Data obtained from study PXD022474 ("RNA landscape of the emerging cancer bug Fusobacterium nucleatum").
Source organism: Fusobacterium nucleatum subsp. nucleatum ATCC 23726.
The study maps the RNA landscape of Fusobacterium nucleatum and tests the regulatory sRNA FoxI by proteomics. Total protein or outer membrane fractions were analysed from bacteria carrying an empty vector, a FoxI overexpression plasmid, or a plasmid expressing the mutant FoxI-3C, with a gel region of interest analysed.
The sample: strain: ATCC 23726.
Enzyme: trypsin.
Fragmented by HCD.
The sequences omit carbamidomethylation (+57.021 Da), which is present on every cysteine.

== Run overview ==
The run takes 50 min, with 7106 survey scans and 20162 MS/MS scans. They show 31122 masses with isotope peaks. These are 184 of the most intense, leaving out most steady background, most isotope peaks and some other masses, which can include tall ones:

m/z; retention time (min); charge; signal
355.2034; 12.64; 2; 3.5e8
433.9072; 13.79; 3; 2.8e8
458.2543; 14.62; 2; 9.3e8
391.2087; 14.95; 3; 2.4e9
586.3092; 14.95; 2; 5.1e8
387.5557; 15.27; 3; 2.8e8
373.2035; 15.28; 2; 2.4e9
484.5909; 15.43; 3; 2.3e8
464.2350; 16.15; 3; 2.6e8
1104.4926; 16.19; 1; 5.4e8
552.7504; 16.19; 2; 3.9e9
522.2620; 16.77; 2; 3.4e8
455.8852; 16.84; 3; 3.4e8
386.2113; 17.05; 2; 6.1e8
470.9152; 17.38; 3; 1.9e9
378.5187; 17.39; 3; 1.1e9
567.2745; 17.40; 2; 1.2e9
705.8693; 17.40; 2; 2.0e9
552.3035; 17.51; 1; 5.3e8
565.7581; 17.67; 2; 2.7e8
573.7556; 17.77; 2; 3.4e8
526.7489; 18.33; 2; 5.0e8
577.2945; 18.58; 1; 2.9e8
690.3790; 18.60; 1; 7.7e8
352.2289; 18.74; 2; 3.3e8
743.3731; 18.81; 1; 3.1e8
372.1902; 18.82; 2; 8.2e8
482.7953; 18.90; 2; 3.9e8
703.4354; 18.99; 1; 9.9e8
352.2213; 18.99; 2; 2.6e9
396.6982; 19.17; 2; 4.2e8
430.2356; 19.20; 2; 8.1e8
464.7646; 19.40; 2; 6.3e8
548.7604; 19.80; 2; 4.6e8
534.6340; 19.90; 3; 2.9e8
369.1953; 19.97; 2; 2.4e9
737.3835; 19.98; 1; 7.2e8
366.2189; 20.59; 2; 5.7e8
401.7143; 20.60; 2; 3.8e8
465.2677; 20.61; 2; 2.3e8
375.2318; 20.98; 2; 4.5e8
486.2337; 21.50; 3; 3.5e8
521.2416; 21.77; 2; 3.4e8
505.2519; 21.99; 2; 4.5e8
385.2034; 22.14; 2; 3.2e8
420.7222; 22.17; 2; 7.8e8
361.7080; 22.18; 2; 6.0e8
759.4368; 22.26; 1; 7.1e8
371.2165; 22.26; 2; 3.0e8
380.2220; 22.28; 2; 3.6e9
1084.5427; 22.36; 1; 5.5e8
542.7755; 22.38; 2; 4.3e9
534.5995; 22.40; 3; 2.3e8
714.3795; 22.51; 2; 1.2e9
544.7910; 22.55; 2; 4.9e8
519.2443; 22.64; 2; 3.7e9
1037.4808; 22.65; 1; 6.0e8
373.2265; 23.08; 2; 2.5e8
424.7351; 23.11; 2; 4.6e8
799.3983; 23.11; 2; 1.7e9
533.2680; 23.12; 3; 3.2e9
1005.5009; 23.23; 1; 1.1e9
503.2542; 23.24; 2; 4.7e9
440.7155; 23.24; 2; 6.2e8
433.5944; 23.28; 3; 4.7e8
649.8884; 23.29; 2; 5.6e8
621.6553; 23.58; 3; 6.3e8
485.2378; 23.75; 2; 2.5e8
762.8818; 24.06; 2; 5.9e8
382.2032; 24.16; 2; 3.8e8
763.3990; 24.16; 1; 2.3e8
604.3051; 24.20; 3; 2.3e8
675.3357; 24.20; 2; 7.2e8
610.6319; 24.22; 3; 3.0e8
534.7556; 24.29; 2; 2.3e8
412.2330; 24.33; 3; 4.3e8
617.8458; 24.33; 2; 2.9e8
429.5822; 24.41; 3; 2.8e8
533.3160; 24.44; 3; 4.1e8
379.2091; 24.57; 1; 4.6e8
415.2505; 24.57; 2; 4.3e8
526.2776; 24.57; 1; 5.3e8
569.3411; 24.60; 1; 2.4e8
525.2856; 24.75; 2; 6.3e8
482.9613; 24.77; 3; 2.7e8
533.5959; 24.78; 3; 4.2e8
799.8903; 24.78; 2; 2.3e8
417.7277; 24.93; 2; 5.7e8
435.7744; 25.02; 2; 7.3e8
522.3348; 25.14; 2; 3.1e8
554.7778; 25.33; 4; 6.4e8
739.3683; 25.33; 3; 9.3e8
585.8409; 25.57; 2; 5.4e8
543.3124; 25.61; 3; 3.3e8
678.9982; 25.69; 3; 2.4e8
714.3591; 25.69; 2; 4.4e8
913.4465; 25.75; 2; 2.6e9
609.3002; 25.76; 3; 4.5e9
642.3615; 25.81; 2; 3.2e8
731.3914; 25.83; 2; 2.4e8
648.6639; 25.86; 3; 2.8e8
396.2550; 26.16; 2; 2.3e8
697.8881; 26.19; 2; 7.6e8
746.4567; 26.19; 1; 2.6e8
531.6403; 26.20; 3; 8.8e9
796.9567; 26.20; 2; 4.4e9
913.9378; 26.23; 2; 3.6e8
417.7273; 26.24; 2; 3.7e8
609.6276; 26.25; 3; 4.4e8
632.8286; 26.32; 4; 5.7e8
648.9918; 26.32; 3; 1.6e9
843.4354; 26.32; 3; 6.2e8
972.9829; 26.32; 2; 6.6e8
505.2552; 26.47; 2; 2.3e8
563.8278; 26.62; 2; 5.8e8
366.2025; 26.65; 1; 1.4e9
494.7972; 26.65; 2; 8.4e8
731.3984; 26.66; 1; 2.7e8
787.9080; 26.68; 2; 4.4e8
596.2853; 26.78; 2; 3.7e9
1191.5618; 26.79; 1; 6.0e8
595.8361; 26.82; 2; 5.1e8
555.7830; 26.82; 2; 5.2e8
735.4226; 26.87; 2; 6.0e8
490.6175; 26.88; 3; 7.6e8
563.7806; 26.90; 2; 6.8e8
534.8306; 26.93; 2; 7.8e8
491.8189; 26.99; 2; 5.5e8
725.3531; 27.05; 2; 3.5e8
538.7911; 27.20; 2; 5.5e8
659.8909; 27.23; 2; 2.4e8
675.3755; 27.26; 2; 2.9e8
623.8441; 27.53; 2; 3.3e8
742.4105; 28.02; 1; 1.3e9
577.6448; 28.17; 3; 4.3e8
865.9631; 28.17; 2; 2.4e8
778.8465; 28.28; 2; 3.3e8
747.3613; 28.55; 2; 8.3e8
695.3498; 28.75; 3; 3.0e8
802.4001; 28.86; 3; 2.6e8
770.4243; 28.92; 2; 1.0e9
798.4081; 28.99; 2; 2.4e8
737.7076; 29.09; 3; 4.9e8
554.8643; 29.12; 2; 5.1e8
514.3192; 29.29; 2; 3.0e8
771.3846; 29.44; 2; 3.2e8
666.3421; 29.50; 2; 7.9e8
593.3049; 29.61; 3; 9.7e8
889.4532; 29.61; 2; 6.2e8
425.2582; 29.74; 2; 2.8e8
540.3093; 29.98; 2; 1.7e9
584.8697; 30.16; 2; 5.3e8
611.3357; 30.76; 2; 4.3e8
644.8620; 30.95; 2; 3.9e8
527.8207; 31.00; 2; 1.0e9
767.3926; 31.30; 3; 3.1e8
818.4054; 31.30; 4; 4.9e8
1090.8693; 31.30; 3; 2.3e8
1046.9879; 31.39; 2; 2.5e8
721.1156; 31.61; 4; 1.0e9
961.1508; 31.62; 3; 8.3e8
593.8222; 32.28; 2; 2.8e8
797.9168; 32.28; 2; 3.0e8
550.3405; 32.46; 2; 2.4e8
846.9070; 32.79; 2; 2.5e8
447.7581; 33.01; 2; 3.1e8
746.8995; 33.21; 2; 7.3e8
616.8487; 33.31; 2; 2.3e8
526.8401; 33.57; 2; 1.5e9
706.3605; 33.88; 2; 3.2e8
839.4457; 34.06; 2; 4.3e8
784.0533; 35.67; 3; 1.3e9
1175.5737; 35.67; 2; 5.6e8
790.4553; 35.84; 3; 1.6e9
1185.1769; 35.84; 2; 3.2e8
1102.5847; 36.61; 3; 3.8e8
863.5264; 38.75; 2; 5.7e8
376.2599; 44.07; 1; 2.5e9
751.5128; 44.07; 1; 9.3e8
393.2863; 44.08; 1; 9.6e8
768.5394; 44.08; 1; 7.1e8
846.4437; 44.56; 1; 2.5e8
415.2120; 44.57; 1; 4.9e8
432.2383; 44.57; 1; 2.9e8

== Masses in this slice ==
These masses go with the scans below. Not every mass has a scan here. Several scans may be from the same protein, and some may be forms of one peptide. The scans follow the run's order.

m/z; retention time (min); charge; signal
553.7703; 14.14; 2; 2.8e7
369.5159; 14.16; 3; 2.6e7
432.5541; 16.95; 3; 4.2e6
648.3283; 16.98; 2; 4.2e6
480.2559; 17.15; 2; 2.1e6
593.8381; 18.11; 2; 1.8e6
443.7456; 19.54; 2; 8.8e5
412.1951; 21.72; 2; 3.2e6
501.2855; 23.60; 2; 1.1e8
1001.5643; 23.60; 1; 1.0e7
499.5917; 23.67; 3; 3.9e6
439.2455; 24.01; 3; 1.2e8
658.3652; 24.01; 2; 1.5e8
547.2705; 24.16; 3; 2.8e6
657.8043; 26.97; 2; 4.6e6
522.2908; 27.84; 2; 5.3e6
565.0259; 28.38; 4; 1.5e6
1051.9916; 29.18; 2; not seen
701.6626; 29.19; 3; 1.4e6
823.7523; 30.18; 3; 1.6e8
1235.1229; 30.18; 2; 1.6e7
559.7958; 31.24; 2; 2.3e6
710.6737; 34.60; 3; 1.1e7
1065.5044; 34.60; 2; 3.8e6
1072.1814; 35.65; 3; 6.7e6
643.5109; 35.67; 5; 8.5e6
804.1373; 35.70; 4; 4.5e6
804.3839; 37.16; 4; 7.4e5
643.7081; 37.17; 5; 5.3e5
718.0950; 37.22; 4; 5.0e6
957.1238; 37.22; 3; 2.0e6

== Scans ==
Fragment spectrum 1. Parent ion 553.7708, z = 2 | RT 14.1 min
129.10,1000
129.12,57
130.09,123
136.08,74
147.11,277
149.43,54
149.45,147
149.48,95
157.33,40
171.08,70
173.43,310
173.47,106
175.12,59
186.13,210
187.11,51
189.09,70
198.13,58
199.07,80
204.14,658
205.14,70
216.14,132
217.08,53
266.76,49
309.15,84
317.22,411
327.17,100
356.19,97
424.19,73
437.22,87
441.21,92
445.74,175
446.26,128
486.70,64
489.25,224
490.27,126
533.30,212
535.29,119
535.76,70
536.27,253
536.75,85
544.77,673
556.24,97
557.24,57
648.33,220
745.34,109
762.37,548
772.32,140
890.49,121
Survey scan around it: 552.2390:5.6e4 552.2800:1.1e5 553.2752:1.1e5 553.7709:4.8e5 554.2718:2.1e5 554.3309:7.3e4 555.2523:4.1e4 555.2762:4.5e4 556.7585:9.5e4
Putative peptide: ESKNDSELGK (confident)
Source protein: Phosphoglycerate kinase (pgk, Q8RFN7)
Interpreted peaks: 147.11 [y1]; 204.14 [y2]; 317.22 [y3]; 446.26 [y4]; 533.30 [y5]; 648.33 [y6]; 762.37 [y7]; 890.49 [y8]; 445.74 [y8^2]; 489.25 [y9^2]; 217.08 [b2]; 129.10 [y1-H2O]; 130.09 [y1-NH3]; 186.13 [y2-H2O]; 187.11 [y2-NH3]; 745.34 [y7-NH3]; 437.22 [y8-NH3^2]; 199.07 [b2-H2O]; 327.17 [b3-H2O]; 441.21 [b4-H2O]; 556.24 [b5-H2O]; 557.24 [b5-NH3]; 772.32 [b7-H2O]; 189.09 [a2]; 544.77 [precursor-H2O^2]; 198.13 [int. SK-H2O]; 216.14 [int. SK]

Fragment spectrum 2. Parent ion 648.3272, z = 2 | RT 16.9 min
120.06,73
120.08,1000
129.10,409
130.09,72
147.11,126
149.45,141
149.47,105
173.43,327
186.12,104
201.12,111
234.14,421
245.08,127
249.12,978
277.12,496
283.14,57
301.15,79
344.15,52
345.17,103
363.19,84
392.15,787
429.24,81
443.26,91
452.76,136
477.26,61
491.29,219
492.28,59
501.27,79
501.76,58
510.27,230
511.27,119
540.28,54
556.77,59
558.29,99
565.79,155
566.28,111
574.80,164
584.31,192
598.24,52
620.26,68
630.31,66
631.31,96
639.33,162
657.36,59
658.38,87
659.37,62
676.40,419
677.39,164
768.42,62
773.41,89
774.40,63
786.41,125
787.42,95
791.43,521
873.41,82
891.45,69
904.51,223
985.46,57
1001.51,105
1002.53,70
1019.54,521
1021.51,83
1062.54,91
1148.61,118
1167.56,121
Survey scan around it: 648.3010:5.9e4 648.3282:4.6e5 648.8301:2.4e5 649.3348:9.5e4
Putative peptide: FEDLDGKKESK (confident)
Source protein: Phosphoglycerate kinase (pgk, Q8RFN7)
Interpreted peaks: 147.11 [y1]; 234.14 [y2]; 363.19 [y3]; 491.29 [y4]; 676.40 [y6]; 791.43 [y7]; 904.51 [y8]; 452.76 [y8^2]; 1019.54 [y9]; 510.27 [y9^2]; 574.80 [y10^2]; 277.12 [b2]; 392.15 [b3]; 620.26 [b5]; 129.10 [y1-H2O]; 130.09 [y1-NH3]; 345.17 [y3-H2O]; 659.37 [y6-NH3]; 774.40 [y7-NH3]; 501.27 [y9-H2O^2]; 501.76 [y9-NH3^2]; 565.79 [y10-H2O^2]; 566.28 [y10-NH3^2]; 249.12 [a2]; 639.33 [precursor-H2O^2]; 186.12 [int. GK]; 245.08 [int. ED]; 301.15 [int. DGK]; 429.24 [int. DGKK]; 443.26 [int. GKKE]; 120.08 [imm F]

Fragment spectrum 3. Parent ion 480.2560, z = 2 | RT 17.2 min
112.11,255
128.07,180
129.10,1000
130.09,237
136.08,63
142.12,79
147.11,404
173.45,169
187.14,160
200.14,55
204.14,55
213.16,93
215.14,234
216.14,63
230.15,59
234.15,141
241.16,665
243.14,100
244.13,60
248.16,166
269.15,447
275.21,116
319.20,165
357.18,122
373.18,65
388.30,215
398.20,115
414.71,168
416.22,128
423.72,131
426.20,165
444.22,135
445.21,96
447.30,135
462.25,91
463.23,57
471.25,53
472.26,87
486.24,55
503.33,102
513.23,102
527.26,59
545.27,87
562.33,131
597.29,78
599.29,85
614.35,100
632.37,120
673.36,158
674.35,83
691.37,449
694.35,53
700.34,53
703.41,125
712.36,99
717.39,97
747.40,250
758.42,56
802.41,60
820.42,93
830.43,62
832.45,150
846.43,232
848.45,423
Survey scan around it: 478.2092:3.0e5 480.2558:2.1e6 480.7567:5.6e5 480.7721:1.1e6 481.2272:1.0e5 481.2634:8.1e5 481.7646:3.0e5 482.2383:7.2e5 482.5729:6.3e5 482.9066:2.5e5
Putative peptide: unassigned

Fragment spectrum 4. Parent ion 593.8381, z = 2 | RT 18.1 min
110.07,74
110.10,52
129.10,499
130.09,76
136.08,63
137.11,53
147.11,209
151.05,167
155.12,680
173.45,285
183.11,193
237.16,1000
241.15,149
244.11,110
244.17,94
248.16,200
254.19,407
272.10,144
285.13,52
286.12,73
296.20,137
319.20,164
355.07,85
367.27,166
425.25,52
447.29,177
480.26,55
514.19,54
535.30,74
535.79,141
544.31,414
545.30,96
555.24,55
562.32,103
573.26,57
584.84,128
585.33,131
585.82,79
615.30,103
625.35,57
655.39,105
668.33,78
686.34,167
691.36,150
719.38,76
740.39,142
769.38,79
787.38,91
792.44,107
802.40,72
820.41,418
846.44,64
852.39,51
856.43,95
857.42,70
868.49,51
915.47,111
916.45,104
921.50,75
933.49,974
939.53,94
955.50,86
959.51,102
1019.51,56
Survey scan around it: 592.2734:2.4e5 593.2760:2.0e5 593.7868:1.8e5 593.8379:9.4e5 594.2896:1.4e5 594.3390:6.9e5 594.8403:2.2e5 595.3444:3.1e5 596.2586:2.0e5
Putative peptide: (+26)-VKIEEDKATK (leaning)
Source protein: Phosphoglycerate kinase (pgk, Q8RFN7), if the peptide is right
Interpreted peaks: 147.11 [y1]; 248.16 [y2]; 319.20 [y3]; 447.29 [y4]; 562.32 [y5]; 691.36 [y6]; 820.41 [y7]; 933.49 [y8]; 254.19 [b2]; 367.27 [b3]; 740.39 [b6]; 868.49 [b7]; 939.53 [b8]; 129.10 [y1-H2O]; 130.09 [y1-NH3]; 544.31 [y5-H2O]; 545.30 [y5-NH3]; 802.40 [y7-H2O]; 915.47 [y8-H2O]; 237.16 [b2-NH3]; 921.50 [b8-H2O]; 584.84 [precursor-H2O^2]; 585.33 [precursor-NH3^2]

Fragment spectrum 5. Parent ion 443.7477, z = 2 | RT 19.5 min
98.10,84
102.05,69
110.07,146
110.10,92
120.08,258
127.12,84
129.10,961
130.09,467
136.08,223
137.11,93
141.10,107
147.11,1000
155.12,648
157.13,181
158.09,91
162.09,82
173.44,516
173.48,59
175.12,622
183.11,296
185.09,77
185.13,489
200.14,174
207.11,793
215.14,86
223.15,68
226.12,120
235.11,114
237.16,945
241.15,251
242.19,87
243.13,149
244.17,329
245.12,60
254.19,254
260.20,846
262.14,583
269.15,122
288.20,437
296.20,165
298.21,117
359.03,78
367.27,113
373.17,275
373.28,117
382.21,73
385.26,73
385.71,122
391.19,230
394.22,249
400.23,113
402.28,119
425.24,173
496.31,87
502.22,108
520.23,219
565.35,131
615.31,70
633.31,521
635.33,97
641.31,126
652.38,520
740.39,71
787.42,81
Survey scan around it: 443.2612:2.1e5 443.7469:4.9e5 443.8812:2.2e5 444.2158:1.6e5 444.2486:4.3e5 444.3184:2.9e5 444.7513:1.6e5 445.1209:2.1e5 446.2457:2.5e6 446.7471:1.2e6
Putative peptide: no peptide assigned

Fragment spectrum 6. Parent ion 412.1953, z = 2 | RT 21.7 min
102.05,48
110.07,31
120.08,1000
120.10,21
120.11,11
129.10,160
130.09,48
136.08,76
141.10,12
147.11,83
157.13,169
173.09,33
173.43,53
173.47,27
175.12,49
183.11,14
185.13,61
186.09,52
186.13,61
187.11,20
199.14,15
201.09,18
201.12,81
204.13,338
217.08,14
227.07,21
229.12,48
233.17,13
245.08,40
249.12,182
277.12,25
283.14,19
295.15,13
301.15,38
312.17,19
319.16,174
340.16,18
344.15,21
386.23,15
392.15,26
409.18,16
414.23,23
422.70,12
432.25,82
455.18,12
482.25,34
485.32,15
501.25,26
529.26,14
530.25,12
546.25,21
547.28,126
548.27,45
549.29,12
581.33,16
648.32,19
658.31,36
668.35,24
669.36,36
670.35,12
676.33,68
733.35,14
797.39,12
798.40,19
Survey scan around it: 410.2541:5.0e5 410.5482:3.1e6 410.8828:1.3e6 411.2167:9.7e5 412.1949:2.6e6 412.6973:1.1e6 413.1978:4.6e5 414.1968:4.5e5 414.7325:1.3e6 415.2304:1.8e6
Compared with scan 2, the neutral mass is about 472.26 Da lighter. Recurring here: that scan's b2, b3 and y1. Shifted by that mass: scan 2's y6 to 204.13 (y2 here), y7 to 319.16 (y3 here), y8 to 432.25 (y4 here), y9 to 547.28 (y5 here).
Putative peptide: FEDLDGK (confident)
Source protein: Phosphoglycerate kinase (pgk, Q8RFN7)
Interpreted peaks: 147.11 [y1]; 204.13 [y2]; 319.16 [y3]; 432.25 [y4]; 547.28 [y5]; 676.33 [y6]; 277.12 [b2]; 392.15 [b3]; 129.10 [y1-H2O]; 130.09 [y1-NH3]; 186.13 [y2-H2O]; 187.11 [y2-NH3]; 301.15 [y3-H2O]; 414.23 [y4-H2O]; 529.26 [y5-H2O]; 530.25 [y5-NH3]; 658.31 [y6-H2O]; 249.12 [a2]; 201.12 [int. DL-CO]; 217.08 [int. ED-CO]; 227.07 [int. ED-H2O]; 229.12 [int. DL]; 245.08 [int. ED]; 344.15 [int. DLD]; 102.05 [imm E]; 120.08 [imm F]

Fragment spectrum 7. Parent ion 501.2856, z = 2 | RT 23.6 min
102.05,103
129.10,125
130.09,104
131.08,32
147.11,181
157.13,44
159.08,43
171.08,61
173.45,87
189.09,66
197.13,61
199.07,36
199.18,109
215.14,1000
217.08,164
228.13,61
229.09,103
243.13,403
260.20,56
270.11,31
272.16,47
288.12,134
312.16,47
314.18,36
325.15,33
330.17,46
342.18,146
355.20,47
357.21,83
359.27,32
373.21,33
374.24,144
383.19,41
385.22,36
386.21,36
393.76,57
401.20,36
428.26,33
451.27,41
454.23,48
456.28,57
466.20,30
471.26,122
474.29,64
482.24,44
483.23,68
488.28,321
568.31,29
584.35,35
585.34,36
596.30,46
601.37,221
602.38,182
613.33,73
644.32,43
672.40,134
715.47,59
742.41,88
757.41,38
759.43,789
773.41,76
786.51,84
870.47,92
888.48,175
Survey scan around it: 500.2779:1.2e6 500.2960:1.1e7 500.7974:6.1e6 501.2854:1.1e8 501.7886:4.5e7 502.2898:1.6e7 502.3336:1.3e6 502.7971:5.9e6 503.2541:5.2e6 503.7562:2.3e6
Putative peptide: LESAINNLK (confident)
Source protein: Phosphoglycerate kinase (pgk, Q8RFN7)
Interpreted peaks: 147.11 [y1]; 260.20 [y2]; 374.24 [y3]; 488.28 [y4]; 601.37 [y5]; 672.40 [y6]; 759.43 [y7]; 888.48 [y8]; 243.13 [b2]; 330.17 [b3]; 401.20 [b4]; 129.10 [y1-H2O]; 130.09 [y1-NH3]; 357.21 [y3-NH3]; 471.26 [y4-NH3]; 742.41 [y7-NH3]; 870.47 [y8-H2O]; 312.16 [b3-H2O]; 383.19 [b4-H2O]; 215.14 [a2]; 373.21 [a4]; 131.08 [int. SA-CO]; 159.08 [int. SA]; 228.13 [int. IN]; 229.09 [int. NN]; 272.16 [int. SAI]; 342.18 [int. INN]; 102.05 [imm E]
Probable co-eluting peptide: TDAIKDLVK, charge 2, m/z 501.79; its peaks: 217.08 [b2]; 288.12 [b3]; 359.27 [y3]; 474.29 [y4]; 644.32 [b6]; 757.41 [b7]; 786.51 [y7]

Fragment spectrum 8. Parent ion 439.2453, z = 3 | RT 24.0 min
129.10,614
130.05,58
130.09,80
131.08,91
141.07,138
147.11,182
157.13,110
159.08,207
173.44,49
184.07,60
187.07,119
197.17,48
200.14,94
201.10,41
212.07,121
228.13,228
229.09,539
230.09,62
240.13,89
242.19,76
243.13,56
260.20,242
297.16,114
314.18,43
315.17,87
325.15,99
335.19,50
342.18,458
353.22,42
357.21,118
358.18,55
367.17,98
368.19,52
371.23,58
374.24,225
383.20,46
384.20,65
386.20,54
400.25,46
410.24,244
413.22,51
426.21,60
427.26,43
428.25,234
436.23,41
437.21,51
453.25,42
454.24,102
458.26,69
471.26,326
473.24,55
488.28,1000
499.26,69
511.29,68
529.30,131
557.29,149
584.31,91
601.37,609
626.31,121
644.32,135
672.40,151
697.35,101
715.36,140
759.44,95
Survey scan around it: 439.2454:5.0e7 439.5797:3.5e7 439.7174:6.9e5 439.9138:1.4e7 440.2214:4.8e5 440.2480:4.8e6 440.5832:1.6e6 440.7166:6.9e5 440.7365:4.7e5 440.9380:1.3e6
Against scan 7, this peptide measures about 314.16 Da heavier. The peaks in common include scan 7's y1, y2, y3, y4, y5, y6 and y7. Shifted by that mass: scan 7's b2 to 557.29 (b5 here), b3 to 644.32 (b6 here), b4 to 715.36 (b7 here).
Putative peptide: GEKLESAINNLK (confident)
Source protein: Phosphoglycerate kinase (pgk, Q8RFN7)
Interpreted peaks: 147.11 [y1]; 260.20 [y2]; 374.24 [y3]; 488.28 [y4]; 601.37 [y5]; 672.40 [y6]; 759.44 [y7]; 187.07 [b2]; 315.17 [b3]; 428.25 [b4]; 557.29 [b5]; 644.32 [b6]; 715.36 [b7]; 129.10 [y1-H2O]; 130.09 [y1-NH3]; 242.19 [y2-H2O]; 357.21 [y3-NH3]; 471.26 [y4-NH3]; 436.23 [y8-NH3^2]; 297.16 [b3-H2O]; 410.24 [b4-H2O]; 626.31 [b6-H2O]; 697.35 [b7-H2O]; 159.08 [a2]; 400.25 [a4]; 529.30 [a5]; 200.14 [int. IN-CO]; 201.10 [int. NN-CO]; 228.13 [int. IN]; 229.09 [int. NN]; 243.13 [int. LE]; 342.18 [int. INN]; 353.22 [int. EKL-H2O]; 371.23 [int. EKL]; 386.20 [int. SAIN]; 458.26 [int. KLES]

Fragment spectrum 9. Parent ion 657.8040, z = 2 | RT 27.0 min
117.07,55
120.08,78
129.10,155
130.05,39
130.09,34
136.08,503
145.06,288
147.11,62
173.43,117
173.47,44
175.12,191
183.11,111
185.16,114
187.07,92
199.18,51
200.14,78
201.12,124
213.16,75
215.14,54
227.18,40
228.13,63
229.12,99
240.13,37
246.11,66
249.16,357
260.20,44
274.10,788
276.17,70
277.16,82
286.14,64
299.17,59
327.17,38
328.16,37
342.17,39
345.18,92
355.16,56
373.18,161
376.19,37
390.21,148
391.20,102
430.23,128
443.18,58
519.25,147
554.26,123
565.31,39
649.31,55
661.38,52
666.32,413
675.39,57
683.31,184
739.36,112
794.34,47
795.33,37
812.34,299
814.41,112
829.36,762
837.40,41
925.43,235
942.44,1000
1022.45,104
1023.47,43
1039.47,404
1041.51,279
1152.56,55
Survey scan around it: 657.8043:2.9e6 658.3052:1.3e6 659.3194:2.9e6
Putative peptide: SGEVLM(diox)FENTR (fairly confident)
Source protein: Phosphoglycerate kinase (pgk, Q8RFN7)
Interpreted peaks: 175.12 [y1]; 276.17 [y2]; 390.21 [y3]; 519.25 [y4]; 666.32 [y5]; 829.36 [y6]; 942.44 [y7]; 1041.51 [y8]; 145.06 [b2]; 274.10 [b3]; 373.18 [b4]; 355.16 [b4-H2O]; 117.07 [a2]; 246.11 [a3]; 345.18 [a4]; 185.16 [int. VL-CO]; 187.07 [int. GE]; 201.12 [int. EV-CO]; 213.16 [int. VL]; 229.12 [int. EV]; 286.14 [int. GEV]; 376.19 [int. VLM(diox)]; 120.08 [imm F]

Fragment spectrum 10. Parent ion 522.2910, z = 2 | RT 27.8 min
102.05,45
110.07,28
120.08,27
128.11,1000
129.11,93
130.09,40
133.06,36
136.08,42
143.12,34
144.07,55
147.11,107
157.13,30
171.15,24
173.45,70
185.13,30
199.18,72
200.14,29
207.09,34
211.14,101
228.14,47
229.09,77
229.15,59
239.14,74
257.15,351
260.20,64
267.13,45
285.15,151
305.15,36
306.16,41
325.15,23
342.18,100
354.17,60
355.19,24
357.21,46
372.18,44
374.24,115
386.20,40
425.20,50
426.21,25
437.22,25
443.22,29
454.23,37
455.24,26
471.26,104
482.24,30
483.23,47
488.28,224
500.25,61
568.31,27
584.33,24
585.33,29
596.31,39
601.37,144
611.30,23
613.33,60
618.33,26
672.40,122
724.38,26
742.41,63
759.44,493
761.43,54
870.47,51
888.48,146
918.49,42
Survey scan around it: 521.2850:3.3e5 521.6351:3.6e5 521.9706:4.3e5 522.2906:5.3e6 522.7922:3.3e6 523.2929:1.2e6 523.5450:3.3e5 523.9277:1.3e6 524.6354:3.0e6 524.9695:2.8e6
Compared with scan 7, the neutral mass is about 42.01 Da heavier. Recurring here: scan 7's y1, y2, y3, y4, y5, y6, y7 and y8. Shifted by that mass: that scan's b2 to 285.15, b3 to 372.18.
Putative peptide: (ac)-LESAINNLK (fairly confident)
Source protein: Phosphoglycerate kinase (pgk, Q8RFN7)
Interpreted peaks: 147.11 [y1]; 260.20 [y2]; 374.24 [y3]; 488.28 [y4]; 601.37 [y5]; 672.40 [y6]; 759.44 [y7]; 888.48 [y8]; 285.15 [b2]; 372.18 [b3]; 130.09 [y1-NH3]; 357.21 [y3-NH3]; 471.26 [y4-NH3]; 742.41 [y7-NH3]; 870.47 [y8-H2O]; 267.13 [b2-H2O]; 354.17 [b3-H2O]; 425.20 [b4-H2O]; 128.11 [a1]; 257.15 [a2]; 157.13 [int. AI-CO]; 185.13 [int. AI]; 200.14 [int. IN-CO]; 228.14 [int. IN]; 229.09 [int. NN]; 342.18 [int. INN]; 386.20 [int. SAIN]; 102.05 [imm E]

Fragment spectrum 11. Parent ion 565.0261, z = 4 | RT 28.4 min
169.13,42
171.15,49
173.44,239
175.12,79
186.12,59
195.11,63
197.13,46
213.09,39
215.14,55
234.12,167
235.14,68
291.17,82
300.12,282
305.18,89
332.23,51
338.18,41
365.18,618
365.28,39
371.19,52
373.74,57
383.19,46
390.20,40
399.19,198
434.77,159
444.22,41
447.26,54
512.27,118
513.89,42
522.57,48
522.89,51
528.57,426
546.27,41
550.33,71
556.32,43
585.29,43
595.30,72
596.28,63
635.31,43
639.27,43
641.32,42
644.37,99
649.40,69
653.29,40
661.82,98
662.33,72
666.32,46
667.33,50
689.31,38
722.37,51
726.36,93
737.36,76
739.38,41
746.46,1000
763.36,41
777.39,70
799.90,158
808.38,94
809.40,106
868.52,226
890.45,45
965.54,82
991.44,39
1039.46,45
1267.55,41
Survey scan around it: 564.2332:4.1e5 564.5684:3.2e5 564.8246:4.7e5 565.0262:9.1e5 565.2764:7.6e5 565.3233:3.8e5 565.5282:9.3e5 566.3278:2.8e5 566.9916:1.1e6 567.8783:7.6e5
Putative peptide: (+26)-SGEVLM(ox)FENTRFEDLDGKK (tentative)
Source protein: Phosphoglycerate kinase (pgk, Q8RFN7), if the peptide is right
Interpreted peaks: 332.23 [y3]; 447.26 [y4]; 338.18 [y6^2]; 726.36 [y12^2]; 799.90 [y13^2]; 300.12 [b3]; 399.19 [b4]; 512.27 [b5]; 371.19 [a4]

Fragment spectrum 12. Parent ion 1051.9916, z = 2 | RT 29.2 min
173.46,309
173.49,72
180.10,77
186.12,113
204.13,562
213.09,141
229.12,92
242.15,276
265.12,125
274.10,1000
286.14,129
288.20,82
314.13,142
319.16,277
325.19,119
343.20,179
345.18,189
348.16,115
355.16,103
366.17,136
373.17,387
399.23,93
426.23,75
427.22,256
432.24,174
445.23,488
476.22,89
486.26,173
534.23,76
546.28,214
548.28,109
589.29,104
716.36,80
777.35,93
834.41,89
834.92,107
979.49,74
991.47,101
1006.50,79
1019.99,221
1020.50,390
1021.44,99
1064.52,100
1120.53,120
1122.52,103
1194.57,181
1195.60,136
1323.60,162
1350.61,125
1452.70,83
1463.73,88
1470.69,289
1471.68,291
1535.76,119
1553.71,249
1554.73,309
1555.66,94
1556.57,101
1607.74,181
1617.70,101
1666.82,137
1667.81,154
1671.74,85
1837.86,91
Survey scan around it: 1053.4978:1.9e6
Against scan 6, this peptide measures about 1279.59 Da heavier. Recurring here: scan 6's y2, y3 and y4. Moved by the same mass: scan 6's b3 to 1671.74 (b14 here).
Putative peptide: SGEVLM(ox)FENTRFEDLDGK (confident)
Source protein: Phosphoglycerate kinase (pgk, Q8RFN7)
Interpreted peaks: 204.13 [y2]; 319.16 [y3]; 432.24 [y4]; 979.49 [y8]; 1194.57 [y10]; 1323.60 [y11]; 1470.69 [y12]; 1617.70 [y13]; 274.10 [b3]; 373.17 [b4]; 486.26 [b5]; 1671.74 [b14]; 186.12 [y2-H2O]; 589.29 [y10-NH3^2]; 1452.70 [y12-H2O]; 1553.71 [y13-CH4SO]; 1666.82 [y14-CH4SO]; 355.16 [b4-H2O]; 716.36 [b7-CH4SO]; 1607.74 [b14-CH4SO]; 345.18 [a4]; 1019.99 [precursor-CH4SO^2]; 286.14 [int. GEV]; 399.23 [int. GEVL]; 1667.81 [y14-CH4SO iso1]

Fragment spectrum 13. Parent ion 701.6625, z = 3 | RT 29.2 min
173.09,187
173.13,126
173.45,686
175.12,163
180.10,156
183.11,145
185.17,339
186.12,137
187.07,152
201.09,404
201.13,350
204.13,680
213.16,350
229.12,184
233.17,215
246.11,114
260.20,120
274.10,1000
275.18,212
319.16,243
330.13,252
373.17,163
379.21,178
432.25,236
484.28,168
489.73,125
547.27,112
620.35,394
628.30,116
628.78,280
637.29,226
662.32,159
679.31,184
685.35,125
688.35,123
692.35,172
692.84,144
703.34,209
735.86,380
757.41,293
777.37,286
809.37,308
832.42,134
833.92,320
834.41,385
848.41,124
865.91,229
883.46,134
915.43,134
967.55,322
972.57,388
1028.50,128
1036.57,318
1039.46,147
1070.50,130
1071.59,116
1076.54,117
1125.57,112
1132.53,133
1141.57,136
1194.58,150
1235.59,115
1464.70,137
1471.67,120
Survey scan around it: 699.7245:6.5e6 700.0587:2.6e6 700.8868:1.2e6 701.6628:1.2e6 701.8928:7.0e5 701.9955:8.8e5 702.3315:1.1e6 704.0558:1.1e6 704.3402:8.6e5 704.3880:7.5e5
Same neutral mass as scan 12, in a different charge state and at about the same time. The peaks in common include scan 12's b3, b4, y2, y3, y4 and y10.
Putative peptide: SGEVLM(ox)FENTRFEDLDGK (confident)
Source protein: Phosphoglycerate kinase (pgk, Q8RFN7)
Interpreted peaks: 204.13 [y2]; 319.16 [y3]; 432.25 [y4]; 547.27 [y5]; 1194.58 [y10]; 662.32 [y11^2]; 735.86 [y12^2]; 809.37 [y13^2]; 865.91 [y14^2]; 915.43 [y15^2]; 274.10 [b3]; 373.17 [b4]; 186.12 [y2-H2O]; 777.37 [y13-CH4SO^2]; 246.11 [a3]

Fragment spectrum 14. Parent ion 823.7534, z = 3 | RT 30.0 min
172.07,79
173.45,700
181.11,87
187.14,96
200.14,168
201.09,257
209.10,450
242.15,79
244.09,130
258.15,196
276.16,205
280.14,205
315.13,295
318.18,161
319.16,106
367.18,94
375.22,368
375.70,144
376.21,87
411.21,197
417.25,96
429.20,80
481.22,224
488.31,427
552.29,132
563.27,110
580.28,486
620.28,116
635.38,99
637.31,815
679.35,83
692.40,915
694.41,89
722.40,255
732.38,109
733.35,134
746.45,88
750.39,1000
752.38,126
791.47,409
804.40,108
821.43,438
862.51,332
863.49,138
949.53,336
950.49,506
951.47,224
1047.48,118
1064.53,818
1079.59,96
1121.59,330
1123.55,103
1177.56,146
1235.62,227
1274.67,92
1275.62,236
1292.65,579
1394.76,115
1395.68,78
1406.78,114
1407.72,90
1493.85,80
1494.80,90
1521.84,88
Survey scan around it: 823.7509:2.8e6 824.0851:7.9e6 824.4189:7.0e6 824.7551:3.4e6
Putative peptide: AHASNVGIAENIGNGN(deam)SAVGFLVEK (fairly confident); alternatively AHASNVGIAENIGN(deam)GNSAVGFLVEK (doubtful)
Source protein: Phosphoglycerate kinase (pgk, Q8RFN7)
Interpreted peaks for the leading candidate: 276.16 [y2]; 375.22 [y3]; 488.31 [y4]; 635.38 [y5]; 692.40 [y6]; 791.47 [y7]; 862.51 [y8]; 949.53 [y9]; 1121.59 [y11]; 1235.62 [y12]; 1292.65 [y13]; 209.10 [b2]; 280.14 [b3]; 367.18 [b4]; 481.22 [b5]; 580.28 [b6]; 637.31 [b7]; 319.16 [b7^2]; 750.39 [b8]; 375.70 [b8^2]; 821.43 [b9]; 411.21 [b9^2]; 1064.53 [b11]; 258.15 [y2-H2O]; 552.29 [y11-H2O^2]; 1275.62 [y13-NH3]; 620.28 [b7-NH3]; 732.38 [b8-H2O]; 733.35 [b8-NH3]; 804.40 [b9-NH3]; 1047.48 [b11-NH3]; 181.11 [a2]; 722.40 [a8]; 172.07 [int. GN]; 201.09 [int. AE]; 242.15 [int. GIA]; 244.09 [int. EN]; 315.13 [int. AEN]; 318.18 [int. GFL]; 417.25 [int. VGFL]

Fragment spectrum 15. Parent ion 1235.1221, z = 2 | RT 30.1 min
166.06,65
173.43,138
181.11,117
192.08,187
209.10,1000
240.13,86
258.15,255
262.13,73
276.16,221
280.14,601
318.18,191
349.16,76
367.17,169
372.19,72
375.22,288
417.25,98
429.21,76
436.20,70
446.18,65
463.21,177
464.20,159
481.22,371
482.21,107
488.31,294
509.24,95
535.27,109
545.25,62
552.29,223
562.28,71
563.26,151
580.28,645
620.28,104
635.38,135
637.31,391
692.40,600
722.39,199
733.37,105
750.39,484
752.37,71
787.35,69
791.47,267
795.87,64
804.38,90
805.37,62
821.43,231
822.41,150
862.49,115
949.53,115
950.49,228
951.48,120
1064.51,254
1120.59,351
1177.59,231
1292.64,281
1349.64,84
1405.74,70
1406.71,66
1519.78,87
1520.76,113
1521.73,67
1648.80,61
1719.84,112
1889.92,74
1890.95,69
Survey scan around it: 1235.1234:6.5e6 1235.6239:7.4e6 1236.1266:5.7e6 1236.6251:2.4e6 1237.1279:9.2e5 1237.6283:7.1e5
Same neutral mass as scan 14, in a different charge state and at about the same time. A modification may sit on another residue here, which would move the fragments between the two sites. Recurring here: scan 14's y2, y3, y4, y5, y6, y7, y9 and y13.
Putative peptide: AHASNVGIAENIGN(deam)GNSAVGFLVEK (confident)
Source protein: Phosphoglycerate kinase (pgk, Q8RFN7)
Interpreted peaks: 276.16 [y2]; 375.22 [y3]; 488.31 [y4]; 635.38 [y5]; 692.40 [y6]; 791.47 [y7]; 949.53 [y9]; 1120.59 [y11]; 1292.64 [y13]; 1405.74 [y14]; 1519.78 [y15]; 1648.80 [y16]; 1719.84 [y17]; 209.10 [b2]; 280.14 [b3]; 367.17 [b4]; 481.22 [b5]; 580.28 [b6]; 637.31 [b7]; 750.39 [b8]; 821.43 [b9]; 1064.51 [b11]; 1177.59 [b12]; 1349.64 [b14]; 804.38 [b17^2]; 258.15 [y2-H2O]; 262.13 [b3-H2O]; 349.16 [b4-H2O]; 463.21 [b5-H2O]; 464.20 [b5-NH3]; 562.28 [b6-H2O]; 563.26 [b6-NH3]; 620.28 [b7-NH3]; 733.37 [b8-NH3]; 795.87 [b17-NH3^2]; 181.11 [a2]; 552.29 [a6]; 722.39 [a8]; 318.18 [int. GFL]; 372.19 [int. ASNV]; 417.25 [int. VGFL]

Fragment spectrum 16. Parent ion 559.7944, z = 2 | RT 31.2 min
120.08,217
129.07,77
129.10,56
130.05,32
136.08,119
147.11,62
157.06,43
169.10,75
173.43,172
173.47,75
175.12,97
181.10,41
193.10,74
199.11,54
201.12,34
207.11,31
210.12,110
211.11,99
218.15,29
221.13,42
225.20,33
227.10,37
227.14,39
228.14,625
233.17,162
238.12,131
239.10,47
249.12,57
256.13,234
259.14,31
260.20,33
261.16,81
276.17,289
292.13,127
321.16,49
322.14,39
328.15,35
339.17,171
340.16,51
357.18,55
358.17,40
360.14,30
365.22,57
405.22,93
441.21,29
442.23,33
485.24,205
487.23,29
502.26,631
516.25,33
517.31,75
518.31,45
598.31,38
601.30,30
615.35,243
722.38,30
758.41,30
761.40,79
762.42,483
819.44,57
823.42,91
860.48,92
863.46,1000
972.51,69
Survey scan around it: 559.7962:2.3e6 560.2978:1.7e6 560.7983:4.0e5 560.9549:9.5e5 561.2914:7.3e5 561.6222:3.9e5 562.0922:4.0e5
Putative peptide: (ac)-NVTFIPETR (fairly confident)
Source protein: Phosphoglycerate kinase (pgk, Q8RFN7)
Interpreted peaks: 175.12 [y1]; 276.17 [y2]; 405.22 [y3]; 502.26 [y4]; 615.35 [y5]; 762.42 [y6]; 863.46 [y7]; 157.06 [b1]; 256.13 [b2]; 357.18 [b3]; 259.14 [y2-NH3]; 485.24 [y4-NH3]; 598.31 [y5-NH3]; 238.12 [b2-H2O]; 239.10 [b2-NH3]; 339.17 [b3-H2O]; 129.07 [a1]; 228.14 [a2]; 199.11 [int. PE-CO]; 201.12 [int. VT]; 221.13 [int. TF-CO]; 227.10 [int. PE]; 233.17 [int. FI-CO]; 249.12 [int. TF]; 261.16 [int. FI]; 328.15 [int. PET]; 120.08 [imm F]

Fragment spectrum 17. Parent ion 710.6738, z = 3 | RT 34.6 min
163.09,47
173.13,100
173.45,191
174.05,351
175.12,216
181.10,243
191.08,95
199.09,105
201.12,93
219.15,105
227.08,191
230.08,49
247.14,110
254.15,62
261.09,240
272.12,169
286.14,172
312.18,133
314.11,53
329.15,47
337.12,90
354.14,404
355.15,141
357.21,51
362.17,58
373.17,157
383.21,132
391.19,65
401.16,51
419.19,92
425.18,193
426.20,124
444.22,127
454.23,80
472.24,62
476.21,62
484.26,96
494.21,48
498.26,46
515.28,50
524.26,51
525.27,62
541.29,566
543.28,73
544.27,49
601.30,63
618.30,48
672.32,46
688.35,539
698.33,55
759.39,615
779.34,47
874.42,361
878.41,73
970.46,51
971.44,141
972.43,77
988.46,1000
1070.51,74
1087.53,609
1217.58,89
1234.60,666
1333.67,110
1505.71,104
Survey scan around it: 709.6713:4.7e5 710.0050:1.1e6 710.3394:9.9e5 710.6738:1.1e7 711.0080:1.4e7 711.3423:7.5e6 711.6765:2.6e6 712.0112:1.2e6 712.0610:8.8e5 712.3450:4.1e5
Putative peptide: YW(kyn)ASLGDVFVNDAFGTAHR (fairly confident)
Source protein: Phosphoglycerate kinase (pgk, Q8RFN7)
Interpreted peaks: 175.12 [y1]; 312.18 [y2]; 383.21 [y3]; 484.26 [y4]; 541.29 [y5]; 688.35 [y6]; 759.39 [y7]; 874.42 [y8]; 988.46 [y9]; 1087.53 [y10]; 544.27 [y10^2]; 1234.60 [y11]; 1333.67 [y12]; 1505.71 [y14]; 354.14 [b2]; 425.18 [b3]; 524.26 [y5-NH3]; 970.46 [y9-H2O]; 971.44 [y9-NH3]; 1070.51 [y10-NH3]; 1217.58 [y11-NH3]; 494.21 [b4-H2O]; 779.34 [b7-H2O]; 878.41 [b8-H2O]; 173.13 [int. SL-CO]; 201.12 [int. SL]; 219.15 [int. VF-CO]; 230.08 [int. ND]; 247.14 [int. VF]; 272.12 [int. GDV]; 286.14 [int. LGD]; 362.17 [int. DVF]; 373.17 [int. SLGD]

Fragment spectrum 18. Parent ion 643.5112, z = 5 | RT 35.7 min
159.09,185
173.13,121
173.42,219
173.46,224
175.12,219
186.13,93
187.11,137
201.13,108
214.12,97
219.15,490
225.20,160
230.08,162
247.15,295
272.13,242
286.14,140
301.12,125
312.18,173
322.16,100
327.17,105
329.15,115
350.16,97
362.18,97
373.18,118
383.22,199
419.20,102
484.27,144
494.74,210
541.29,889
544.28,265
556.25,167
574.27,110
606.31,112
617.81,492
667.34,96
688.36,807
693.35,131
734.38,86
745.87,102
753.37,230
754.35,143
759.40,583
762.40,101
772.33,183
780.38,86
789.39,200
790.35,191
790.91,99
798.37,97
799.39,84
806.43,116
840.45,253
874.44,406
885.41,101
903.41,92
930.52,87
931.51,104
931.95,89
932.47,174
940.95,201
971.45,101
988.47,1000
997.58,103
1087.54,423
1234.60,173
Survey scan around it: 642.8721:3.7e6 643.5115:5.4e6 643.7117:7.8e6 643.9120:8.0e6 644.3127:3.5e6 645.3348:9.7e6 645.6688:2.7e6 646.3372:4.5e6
Compared with scan 17, the neutral mass is about 1083.52 Da heavier. Recurring here: scan 17's y4, y5, y6, y7, y9, y10, y10^2 and y11.
Putative peptide: ESKNDSELGKYWASLGDVFVNDAFGTAHR (confident)
Source protein: Phosphoglycerate kinase (pgk, Q8RFN7)
Interpreted peaks: 175.12 [y1]; 312.18 [y2]; 383.22 [y3]; 484.27 [y4]; 541.29 [y5]; 688.36 [y6]; 759.40 [y7]; 988.47 [y9]; 494.74 [y9^2]; 1087.54 [y10]; 544.28 [y10^2]; 1234.60 [y11]; 617.81 [y11^2]; 667.34 [y12^2]; 753.37 [y14^2]; 903.41 [b8]; 798.37 [b14^2]; 940.95 [b17^2]; 971.45 [y9-NH3]; 327.17 [b3-H2O]; 556.25 [b5-H2O]; 772.33 [b7-H2O]; 885.41 [b8-H2O]; 745.87 [b13-H2O^2]; 789.39 [b14-H2O^2]; 874.44 [b16-H2O^2]; 931.95 [b17-H2O^2]; 173.13 [int. SL-CO]; 186.13 [int. GK]; 201.13 [int. SL]; 214.12 [int. VN]; 219.15 [int. VF-CO]; 230.08 [int. ND]; 247.15 [int. VF]; 272.13 [int. GDV]; 286.14 [int. LGD]; 301.12 [int. NDA]; 322.16 [int. YW-CO]; 329.15 [int. VND]; 350.16 [int. YW]; 419.20 [int. GDVF]; 159.09 [imm W]

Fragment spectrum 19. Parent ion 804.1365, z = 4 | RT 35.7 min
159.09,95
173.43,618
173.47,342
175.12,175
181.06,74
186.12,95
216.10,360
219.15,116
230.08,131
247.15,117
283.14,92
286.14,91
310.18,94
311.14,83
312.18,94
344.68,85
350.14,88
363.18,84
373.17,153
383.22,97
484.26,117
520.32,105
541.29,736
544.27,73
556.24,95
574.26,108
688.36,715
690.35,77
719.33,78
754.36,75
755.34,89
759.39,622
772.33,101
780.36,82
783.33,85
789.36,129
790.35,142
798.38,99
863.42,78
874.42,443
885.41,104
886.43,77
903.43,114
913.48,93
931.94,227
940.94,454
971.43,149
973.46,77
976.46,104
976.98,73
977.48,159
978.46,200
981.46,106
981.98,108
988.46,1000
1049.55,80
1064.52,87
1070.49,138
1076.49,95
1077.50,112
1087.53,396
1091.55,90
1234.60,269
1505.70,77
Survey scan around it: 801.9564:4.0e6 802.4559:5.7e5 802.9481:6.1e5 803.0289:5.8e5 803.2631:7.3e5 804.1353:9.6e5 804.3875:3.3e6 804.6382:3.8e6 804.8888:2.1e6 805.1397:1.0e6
The same neutral mass as scan 18, at another charge and at about the same time. Recurring here: scan 18's y4, y5, y6, y7, y9, y10, y10^2 and y11.
Putative peptide: ESKNDSELGKYWASLGDVFVNDAFGTAHR (confident)
Source protein: Phosphoglycerate kinase (pgk, Q8RFN7)
Interpreted peaks: 175.12 [y1]; 312.18 [y2]; 484.26 [y4]; 541.29 [y5]; 688.36 [y6]; 344.68 [y6^2]; 759.39 [y7]; 874.42 [y8]; 988.46 [y9]; 1087.53 [y10]; 544.27 [y10^2]; 363.18 [y10^3]; 1234.60 [y11]; 1505.70 [y14]; 981.98 [y18^2]; 719.33 [b12^2]; 798.38 [b14^2]; 940.94 [b17^2]; 971.43 [y9-NH3]; 973.46 [y18-NH3^2]; 556.24 [b5-H2O]; 789.36 [b14-H2O^2]; 931.94 [b17-H2O^2]; 981.46 [b18-H2O^2]; 186.12 [int. GK]; 219.15 [int. VF-CO]; 230.08 [int. ND]; 247.15 [int. VF]; 286.14 [int. LGD]; 373.17 [int. SLGD]; 159.09 [imm W]

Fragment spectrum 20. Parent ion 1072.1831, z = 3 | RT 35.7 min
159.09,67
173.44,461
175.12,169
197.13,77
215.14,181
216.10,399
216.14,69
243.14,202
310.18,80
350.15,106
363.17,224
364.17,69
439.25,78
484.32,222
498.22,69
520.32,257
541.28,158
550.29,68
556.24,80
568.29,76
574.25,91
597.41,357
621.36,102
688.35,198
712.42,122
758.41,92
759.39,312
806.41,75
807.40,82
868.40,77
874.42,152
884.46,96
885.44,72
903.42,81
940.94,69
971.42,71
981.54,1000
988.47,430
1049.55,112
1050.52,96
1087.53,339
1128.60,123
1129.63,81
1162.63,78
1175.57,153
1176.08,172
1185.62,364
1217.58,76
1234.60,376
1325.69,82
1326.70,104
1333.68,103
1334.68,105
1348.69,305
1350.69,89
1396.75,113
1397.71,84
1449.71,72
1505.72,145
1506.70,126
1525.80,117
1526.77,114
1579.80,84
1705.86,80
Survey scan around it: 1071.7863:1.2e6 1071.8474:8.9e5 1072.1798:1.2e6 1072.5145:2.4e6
Putative peptide: ESKNDSELGKYWASLGDVFVNDAFGTAHR as its M+1 isotope (fairly confident)
Source protein: Phosphoglycerate kinase (pgk, Q8RFN7)
Interpreted peaks: 175.12 [y1]; 541.28 [y5]; 688.35 [y6]; 759.39 [y7]; 874.42 [y8]; 988.47 [y9]; 1087.53 [y10]; 1234.60 [y11]; 1333.68 [y12]; 1505.72 [y14]; 1705.86 [y16]; 574.25 [b5]; 940.94 [b17^2]; 1217.58 [y11-NH3]; 556.24 [b5-H2O]; 159.09 [imm W]; 1334.68 [y12 iso1]

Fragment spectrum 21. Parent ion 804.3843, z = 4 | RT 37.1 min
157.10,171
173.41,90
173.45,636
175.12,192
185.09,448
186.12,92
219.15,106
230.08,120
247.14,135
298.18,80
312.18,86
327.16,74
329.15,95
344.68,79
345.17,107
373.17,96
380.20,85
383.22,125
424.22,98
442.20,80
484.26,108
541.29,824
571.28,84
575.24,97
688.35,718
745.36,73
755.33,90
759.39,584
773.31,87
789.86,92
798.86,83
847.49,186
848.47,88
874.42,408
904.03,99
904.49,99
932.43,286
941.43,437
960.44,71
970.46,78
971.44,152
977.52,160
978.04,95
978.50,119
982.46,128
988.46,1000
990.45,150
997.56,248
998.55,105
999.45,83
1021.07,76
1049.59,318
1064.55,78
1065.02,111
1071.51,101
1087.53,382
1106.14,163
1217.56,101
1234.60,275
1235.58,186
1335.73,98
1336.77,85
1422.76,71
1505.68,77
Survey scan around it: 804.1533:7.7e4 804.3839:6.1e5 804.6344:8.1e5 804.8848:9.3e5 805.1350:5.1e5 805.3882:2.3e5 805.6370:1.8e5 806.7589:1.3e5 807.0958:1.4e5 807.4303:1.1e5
Relative to scan 18, this peptide measures about 0.99 Da heavier. The peaks in common include scan 18's y2, y3, y5, y6, y7, y9, y10 and y11. Moved by the same mass, divided by the ion's charge: that scan's b14^2 to 798.86, b17^2 to 941.43.
Putative peptide: ESKN(deam)DSELGKYWASLGDVFVNDAFGTAHR (leaning)
Source protein: Phosphoglycerate kinase (pgk, Q8RFN7), if the peptide is right
Interpreted peaks: 175.12 [y1]; 312.18 [y2]; 383.22 [y3]; 484.26 [y4]; 541.29 [y5]; 688.35 [y6]; 344.68 [y6^2]; 759.39 [y7]; 380.20 [y7^2]; 874.42 [y8]; 988.46 [y9]; 1087.53 [y10]; 1234.60 [y11]; 345.17 [b3]; 575.24 [b5]; 798.86 [b14^2]; 941.43 [b17^2]; 970.46 [y9-H2O]; 971.44 [y9-NH3]; 1217.56 [y11-NH3]; 327.16 [b3-H2O]; 1071.51 [b10-H2O]; 789.86 [b14-H2O^2]; 932.43 [b17-H2O^2]; 982.46 [b18-NH3^2]; 186.12 [int. GK]; 219.15 [int. VF-CO]; 230.08 [int. ND]; 247.14 [int. VF]; 373.17 [int. SLGD]

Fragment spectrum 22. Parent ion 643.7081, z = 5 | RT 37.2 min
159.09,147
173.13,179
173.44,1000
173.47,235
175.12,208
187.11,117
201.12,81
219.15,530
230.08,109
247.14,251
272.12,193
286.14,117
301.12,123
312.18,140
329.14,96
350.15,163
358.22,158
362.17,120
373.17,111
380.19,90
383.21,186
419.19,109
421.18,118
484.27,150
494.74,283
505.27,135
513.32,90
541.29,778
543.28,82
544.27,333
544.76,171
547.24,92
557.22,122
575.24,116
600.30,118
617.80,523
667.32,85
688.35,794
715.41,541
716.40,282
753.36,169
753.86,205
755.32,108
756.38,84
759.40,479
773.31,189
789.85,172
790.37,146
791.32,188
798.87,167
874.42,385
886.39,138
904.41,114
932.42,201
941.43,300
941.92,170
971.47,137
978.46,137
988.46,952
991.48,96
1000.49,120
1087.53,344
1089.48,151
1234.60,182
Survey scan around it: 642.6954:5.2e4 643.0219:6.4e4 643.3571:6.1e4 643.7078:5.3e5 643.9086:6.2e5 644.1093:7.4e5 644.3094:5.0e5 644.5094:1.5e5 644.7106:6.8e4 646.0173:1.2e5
Against scan 18, this peptide measures about 0.98 Da heavier. Shared peaks include that scan's y7, y9, y9^2, y10, y10^2, y11, y11^2 and y14^2. Shifted by that mass, divided by the ion's charge: scan 18's b14^2 to 798.87, b17^2 to 941.43.
Putative peptide: ESKN(deam)DSELGKYWASLGDVFVNDAFGTAHR (fairly confident)
Source protein: Phosphoglycerate kinase (pgk, Q8RFN7)
Interpreted peaks: 175.12 [y1]; 312.18 [y2]; 383.21 [y3]; 484.27 [y4]; 541.29 [y5]; 688.35 [y6]; 759.40 [y7]; 874.42 [y8]; 988.46 [y9]; 494.74 [y9^2]; 1087.53 [y10]; 544.27 [y10^2]; 1234.60 [y11]; 617.80 [y11^2]; 753.36 [y14^2]; 575.24 [b5]; 791.32 [b7]; 798.87 [b14^2]; 941.43 [b17^2]; 557.22 [b5-H2O]; 773.31 [b7-H2O]; 886.39 [b8-H2O]; 789.85 [b14-H2O^2]; 932.42 [b17-H2O^2]; 173.13 [int. SL-CO]; 201.12 [int. SL]; 219.15 [int. VF-CO]; 230.08 [int. ND]; 247.14 [int. VF]; 272.12 [int. GDV]; 286.14 [int. LGD]; 301.12 [int. NDA]; 329.14 [int. VND]; 350.15 [int. YW]; 373.17 [int. SLGD]; 419.19 [int. GDVF]; 159.09 [imm W]; 753.86 [y14^2 iso1]

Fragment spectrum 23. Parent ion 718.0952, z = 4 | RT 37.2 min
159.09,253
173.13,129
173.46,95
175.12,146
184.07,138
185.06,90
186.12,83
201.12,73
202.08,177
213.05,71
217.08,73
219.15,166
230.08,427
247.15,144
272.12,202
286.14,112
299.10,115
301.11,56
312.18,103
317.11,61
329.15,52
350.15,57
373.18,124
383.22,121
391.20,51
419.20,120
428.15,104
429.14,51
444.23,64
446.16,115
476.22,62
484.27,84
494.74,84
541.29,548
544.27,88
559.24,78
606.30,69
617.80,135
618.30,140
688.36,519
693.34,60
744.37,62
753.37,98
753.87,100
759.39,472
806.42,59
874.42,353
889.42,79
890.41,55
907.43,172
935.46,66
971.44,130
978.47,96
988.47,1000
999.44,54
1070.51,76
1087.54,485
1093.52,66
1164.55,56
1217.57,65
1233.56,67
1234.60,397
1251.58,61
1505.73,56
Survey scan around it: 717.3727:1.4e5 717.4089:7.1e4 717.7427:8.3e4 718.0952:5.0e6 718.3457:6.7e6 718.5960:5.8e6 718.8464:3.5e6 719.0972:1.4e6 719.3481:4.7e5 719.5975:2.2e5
Against scan 19, the neutral mass is about 344.17 Da lighter. Shared peaks include that scan's y6, y7, y8, y9, y10, y10^2, y11 and y14.
Putative peptide: NDSELGKYWASLGDVFVNDAFGTAHR (confident)
Source protein: Phosphoglycerate kinase (pgk, Q8RFN7)
Interpreted peaks: 175.12 [y1]; 312.18 [y2]; 383.22 [y3]; 484.27 [y4]; 541.29 [y5]; 688.36 [y6]; 759.39 [y7]; 874.42 [y8]; 988.47 [y9]; 494.74 [y9^2]; 1087.54 [y10]; 544.27 [y10^2]; 1234.60 [y11]; 617.80 [y11^2]; 1505.73 [y14]; 753.37 [y14^2]; 230.08 [b2]; 317.11 [b3]; 446.16 [b4]; 559.24 [b5]; 744.37 [b7]; 907.43 [b8]; 1093.52 [b9]; 1164.55 [b10]; 1251.58 [b11]; 971.44 [y9-NH3]; 1070.51 [y10-NH3]; 1217.57 [y11-NH3]; 213.05 [b2-NH3]; 299.10 [b3-H2O]; 428.15 [b4-H2O]; 889.42 [b8-H2O]; 890.41 [b8-NH3]; 1233.56 [b11-H2O]; 202.08 [a2]; 173.13 [int. SL-CO]; 186.12 [int. GK]; 201.12 [int. SL]; 217.08 [int. SE]; 219.15 [int. VF-CO]; 247.15 [int. VF]; 272.12 [int. GDV]; 286.14 [int. LGD]; 301.11 [int. NDA]; 329.15 [int. VND]; 350.15 [int. YW]; 373.18 [int. SLGD]; 419.20 [int. GDVF]; 476.22 [int. FVND]; 159.09 [imm W]; 618.30 [y11^2 iso1]; 753.87 [y14^2 iso1]

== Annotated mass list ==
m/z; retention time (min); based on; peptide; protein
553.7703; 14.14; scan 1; ESKNDSELGK; pgk
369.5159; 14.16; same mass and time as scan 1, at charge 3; ESKNDSELGK; pgk
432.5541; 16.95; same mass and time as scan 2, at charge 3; FEDLDGKKESK; pgk
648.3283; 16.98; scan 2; FEDLDGKKESK; pgk
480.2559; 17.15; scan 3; unknown; -
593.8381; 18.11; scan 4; (+26)-VKIEEDKATK (uncertain); pgk, if the peptide is right
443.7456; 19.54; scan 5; unknown; -
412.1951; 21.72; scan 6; FEDLDGK; pgk
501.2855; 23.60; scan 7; LESAINNLK; pgk
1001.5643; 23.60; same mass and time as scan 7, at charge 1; LESAINNLK; pgk
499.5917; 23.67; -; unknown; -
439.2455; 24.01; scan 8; GEKLESAINNLK; pgk
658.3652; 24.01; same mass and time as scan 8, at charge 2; GEKLESAINNLK; pgk
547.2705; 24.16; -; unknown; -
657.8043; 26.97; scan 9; SGEVLM(diox)FENTR; pgk
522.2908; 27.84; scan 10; (ac)-LESAINNLK; pgk
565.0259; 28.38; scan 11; (+26)-SGEVLM(ox)FENTRFEDLDGKK (only a guess); pgk, if the peptide is right
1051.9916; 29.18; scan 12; SGEVLM(ox)FENTRFEDLDGK; pgk
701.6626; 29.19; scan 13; SGEVLM(ox)FENTRFEDLDGK; pgk
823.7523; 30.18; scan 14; AHASNVGIAENIGNGN(deam)SAVGFLVEK (site uncertain); pgk
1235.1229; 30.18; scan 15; AHASNVGIAENIGN(deam)GNSAVGFLVEK; pgk
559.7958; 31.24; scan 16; (ac)-NVTFIPETR; pgk
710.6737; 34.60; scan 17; YW(kyn)ASLGDVFVNDAFGTAHR; pgk
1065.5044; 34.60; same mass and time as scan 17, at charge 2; YW(kyn)ASLGDVFVNDAFGTAHR; pgk
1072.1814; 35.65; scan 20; ESKNDSELGKYWASLGDVFVNDAFGTAHR as its M+1 isotope; pgk
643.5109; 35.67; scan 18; ESKNDSELGKYWASLGDVFVNDAFGTAHR; pgk
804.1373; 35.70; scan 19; ESKNDSELGKYWASLGDVFVNDAFGTAHR; pgk
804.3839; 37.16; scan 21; ESKN(deam)DSELGKYWASLGDVFVNDAFGTAHR (uncertain); pgk, if the peptide is right
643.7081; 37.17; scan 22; ESKN(deam)DSELGKYWASLGDVFVNDAFGTAHR; pgk
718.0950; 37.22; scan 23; NDSELGKYWASLGDVFVNDAFGTAHR; pgk
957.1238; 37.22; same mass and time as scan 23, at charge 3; NDSELGKYWASLGDVFVNDAFGTAHR; pgk

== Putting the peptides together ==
- Scans 1, 2, 6, 7, 8, 9, 10, 12, 13, 14, 15, 16, 17, 18, 19, 20, 22 and 23: 12 peptides of Phosphoglycerate kinase (pgk, Q8RFN7). These scans cover residues 87-180 of its 398 residues. Scans 4, 11 and 21 may belong here too.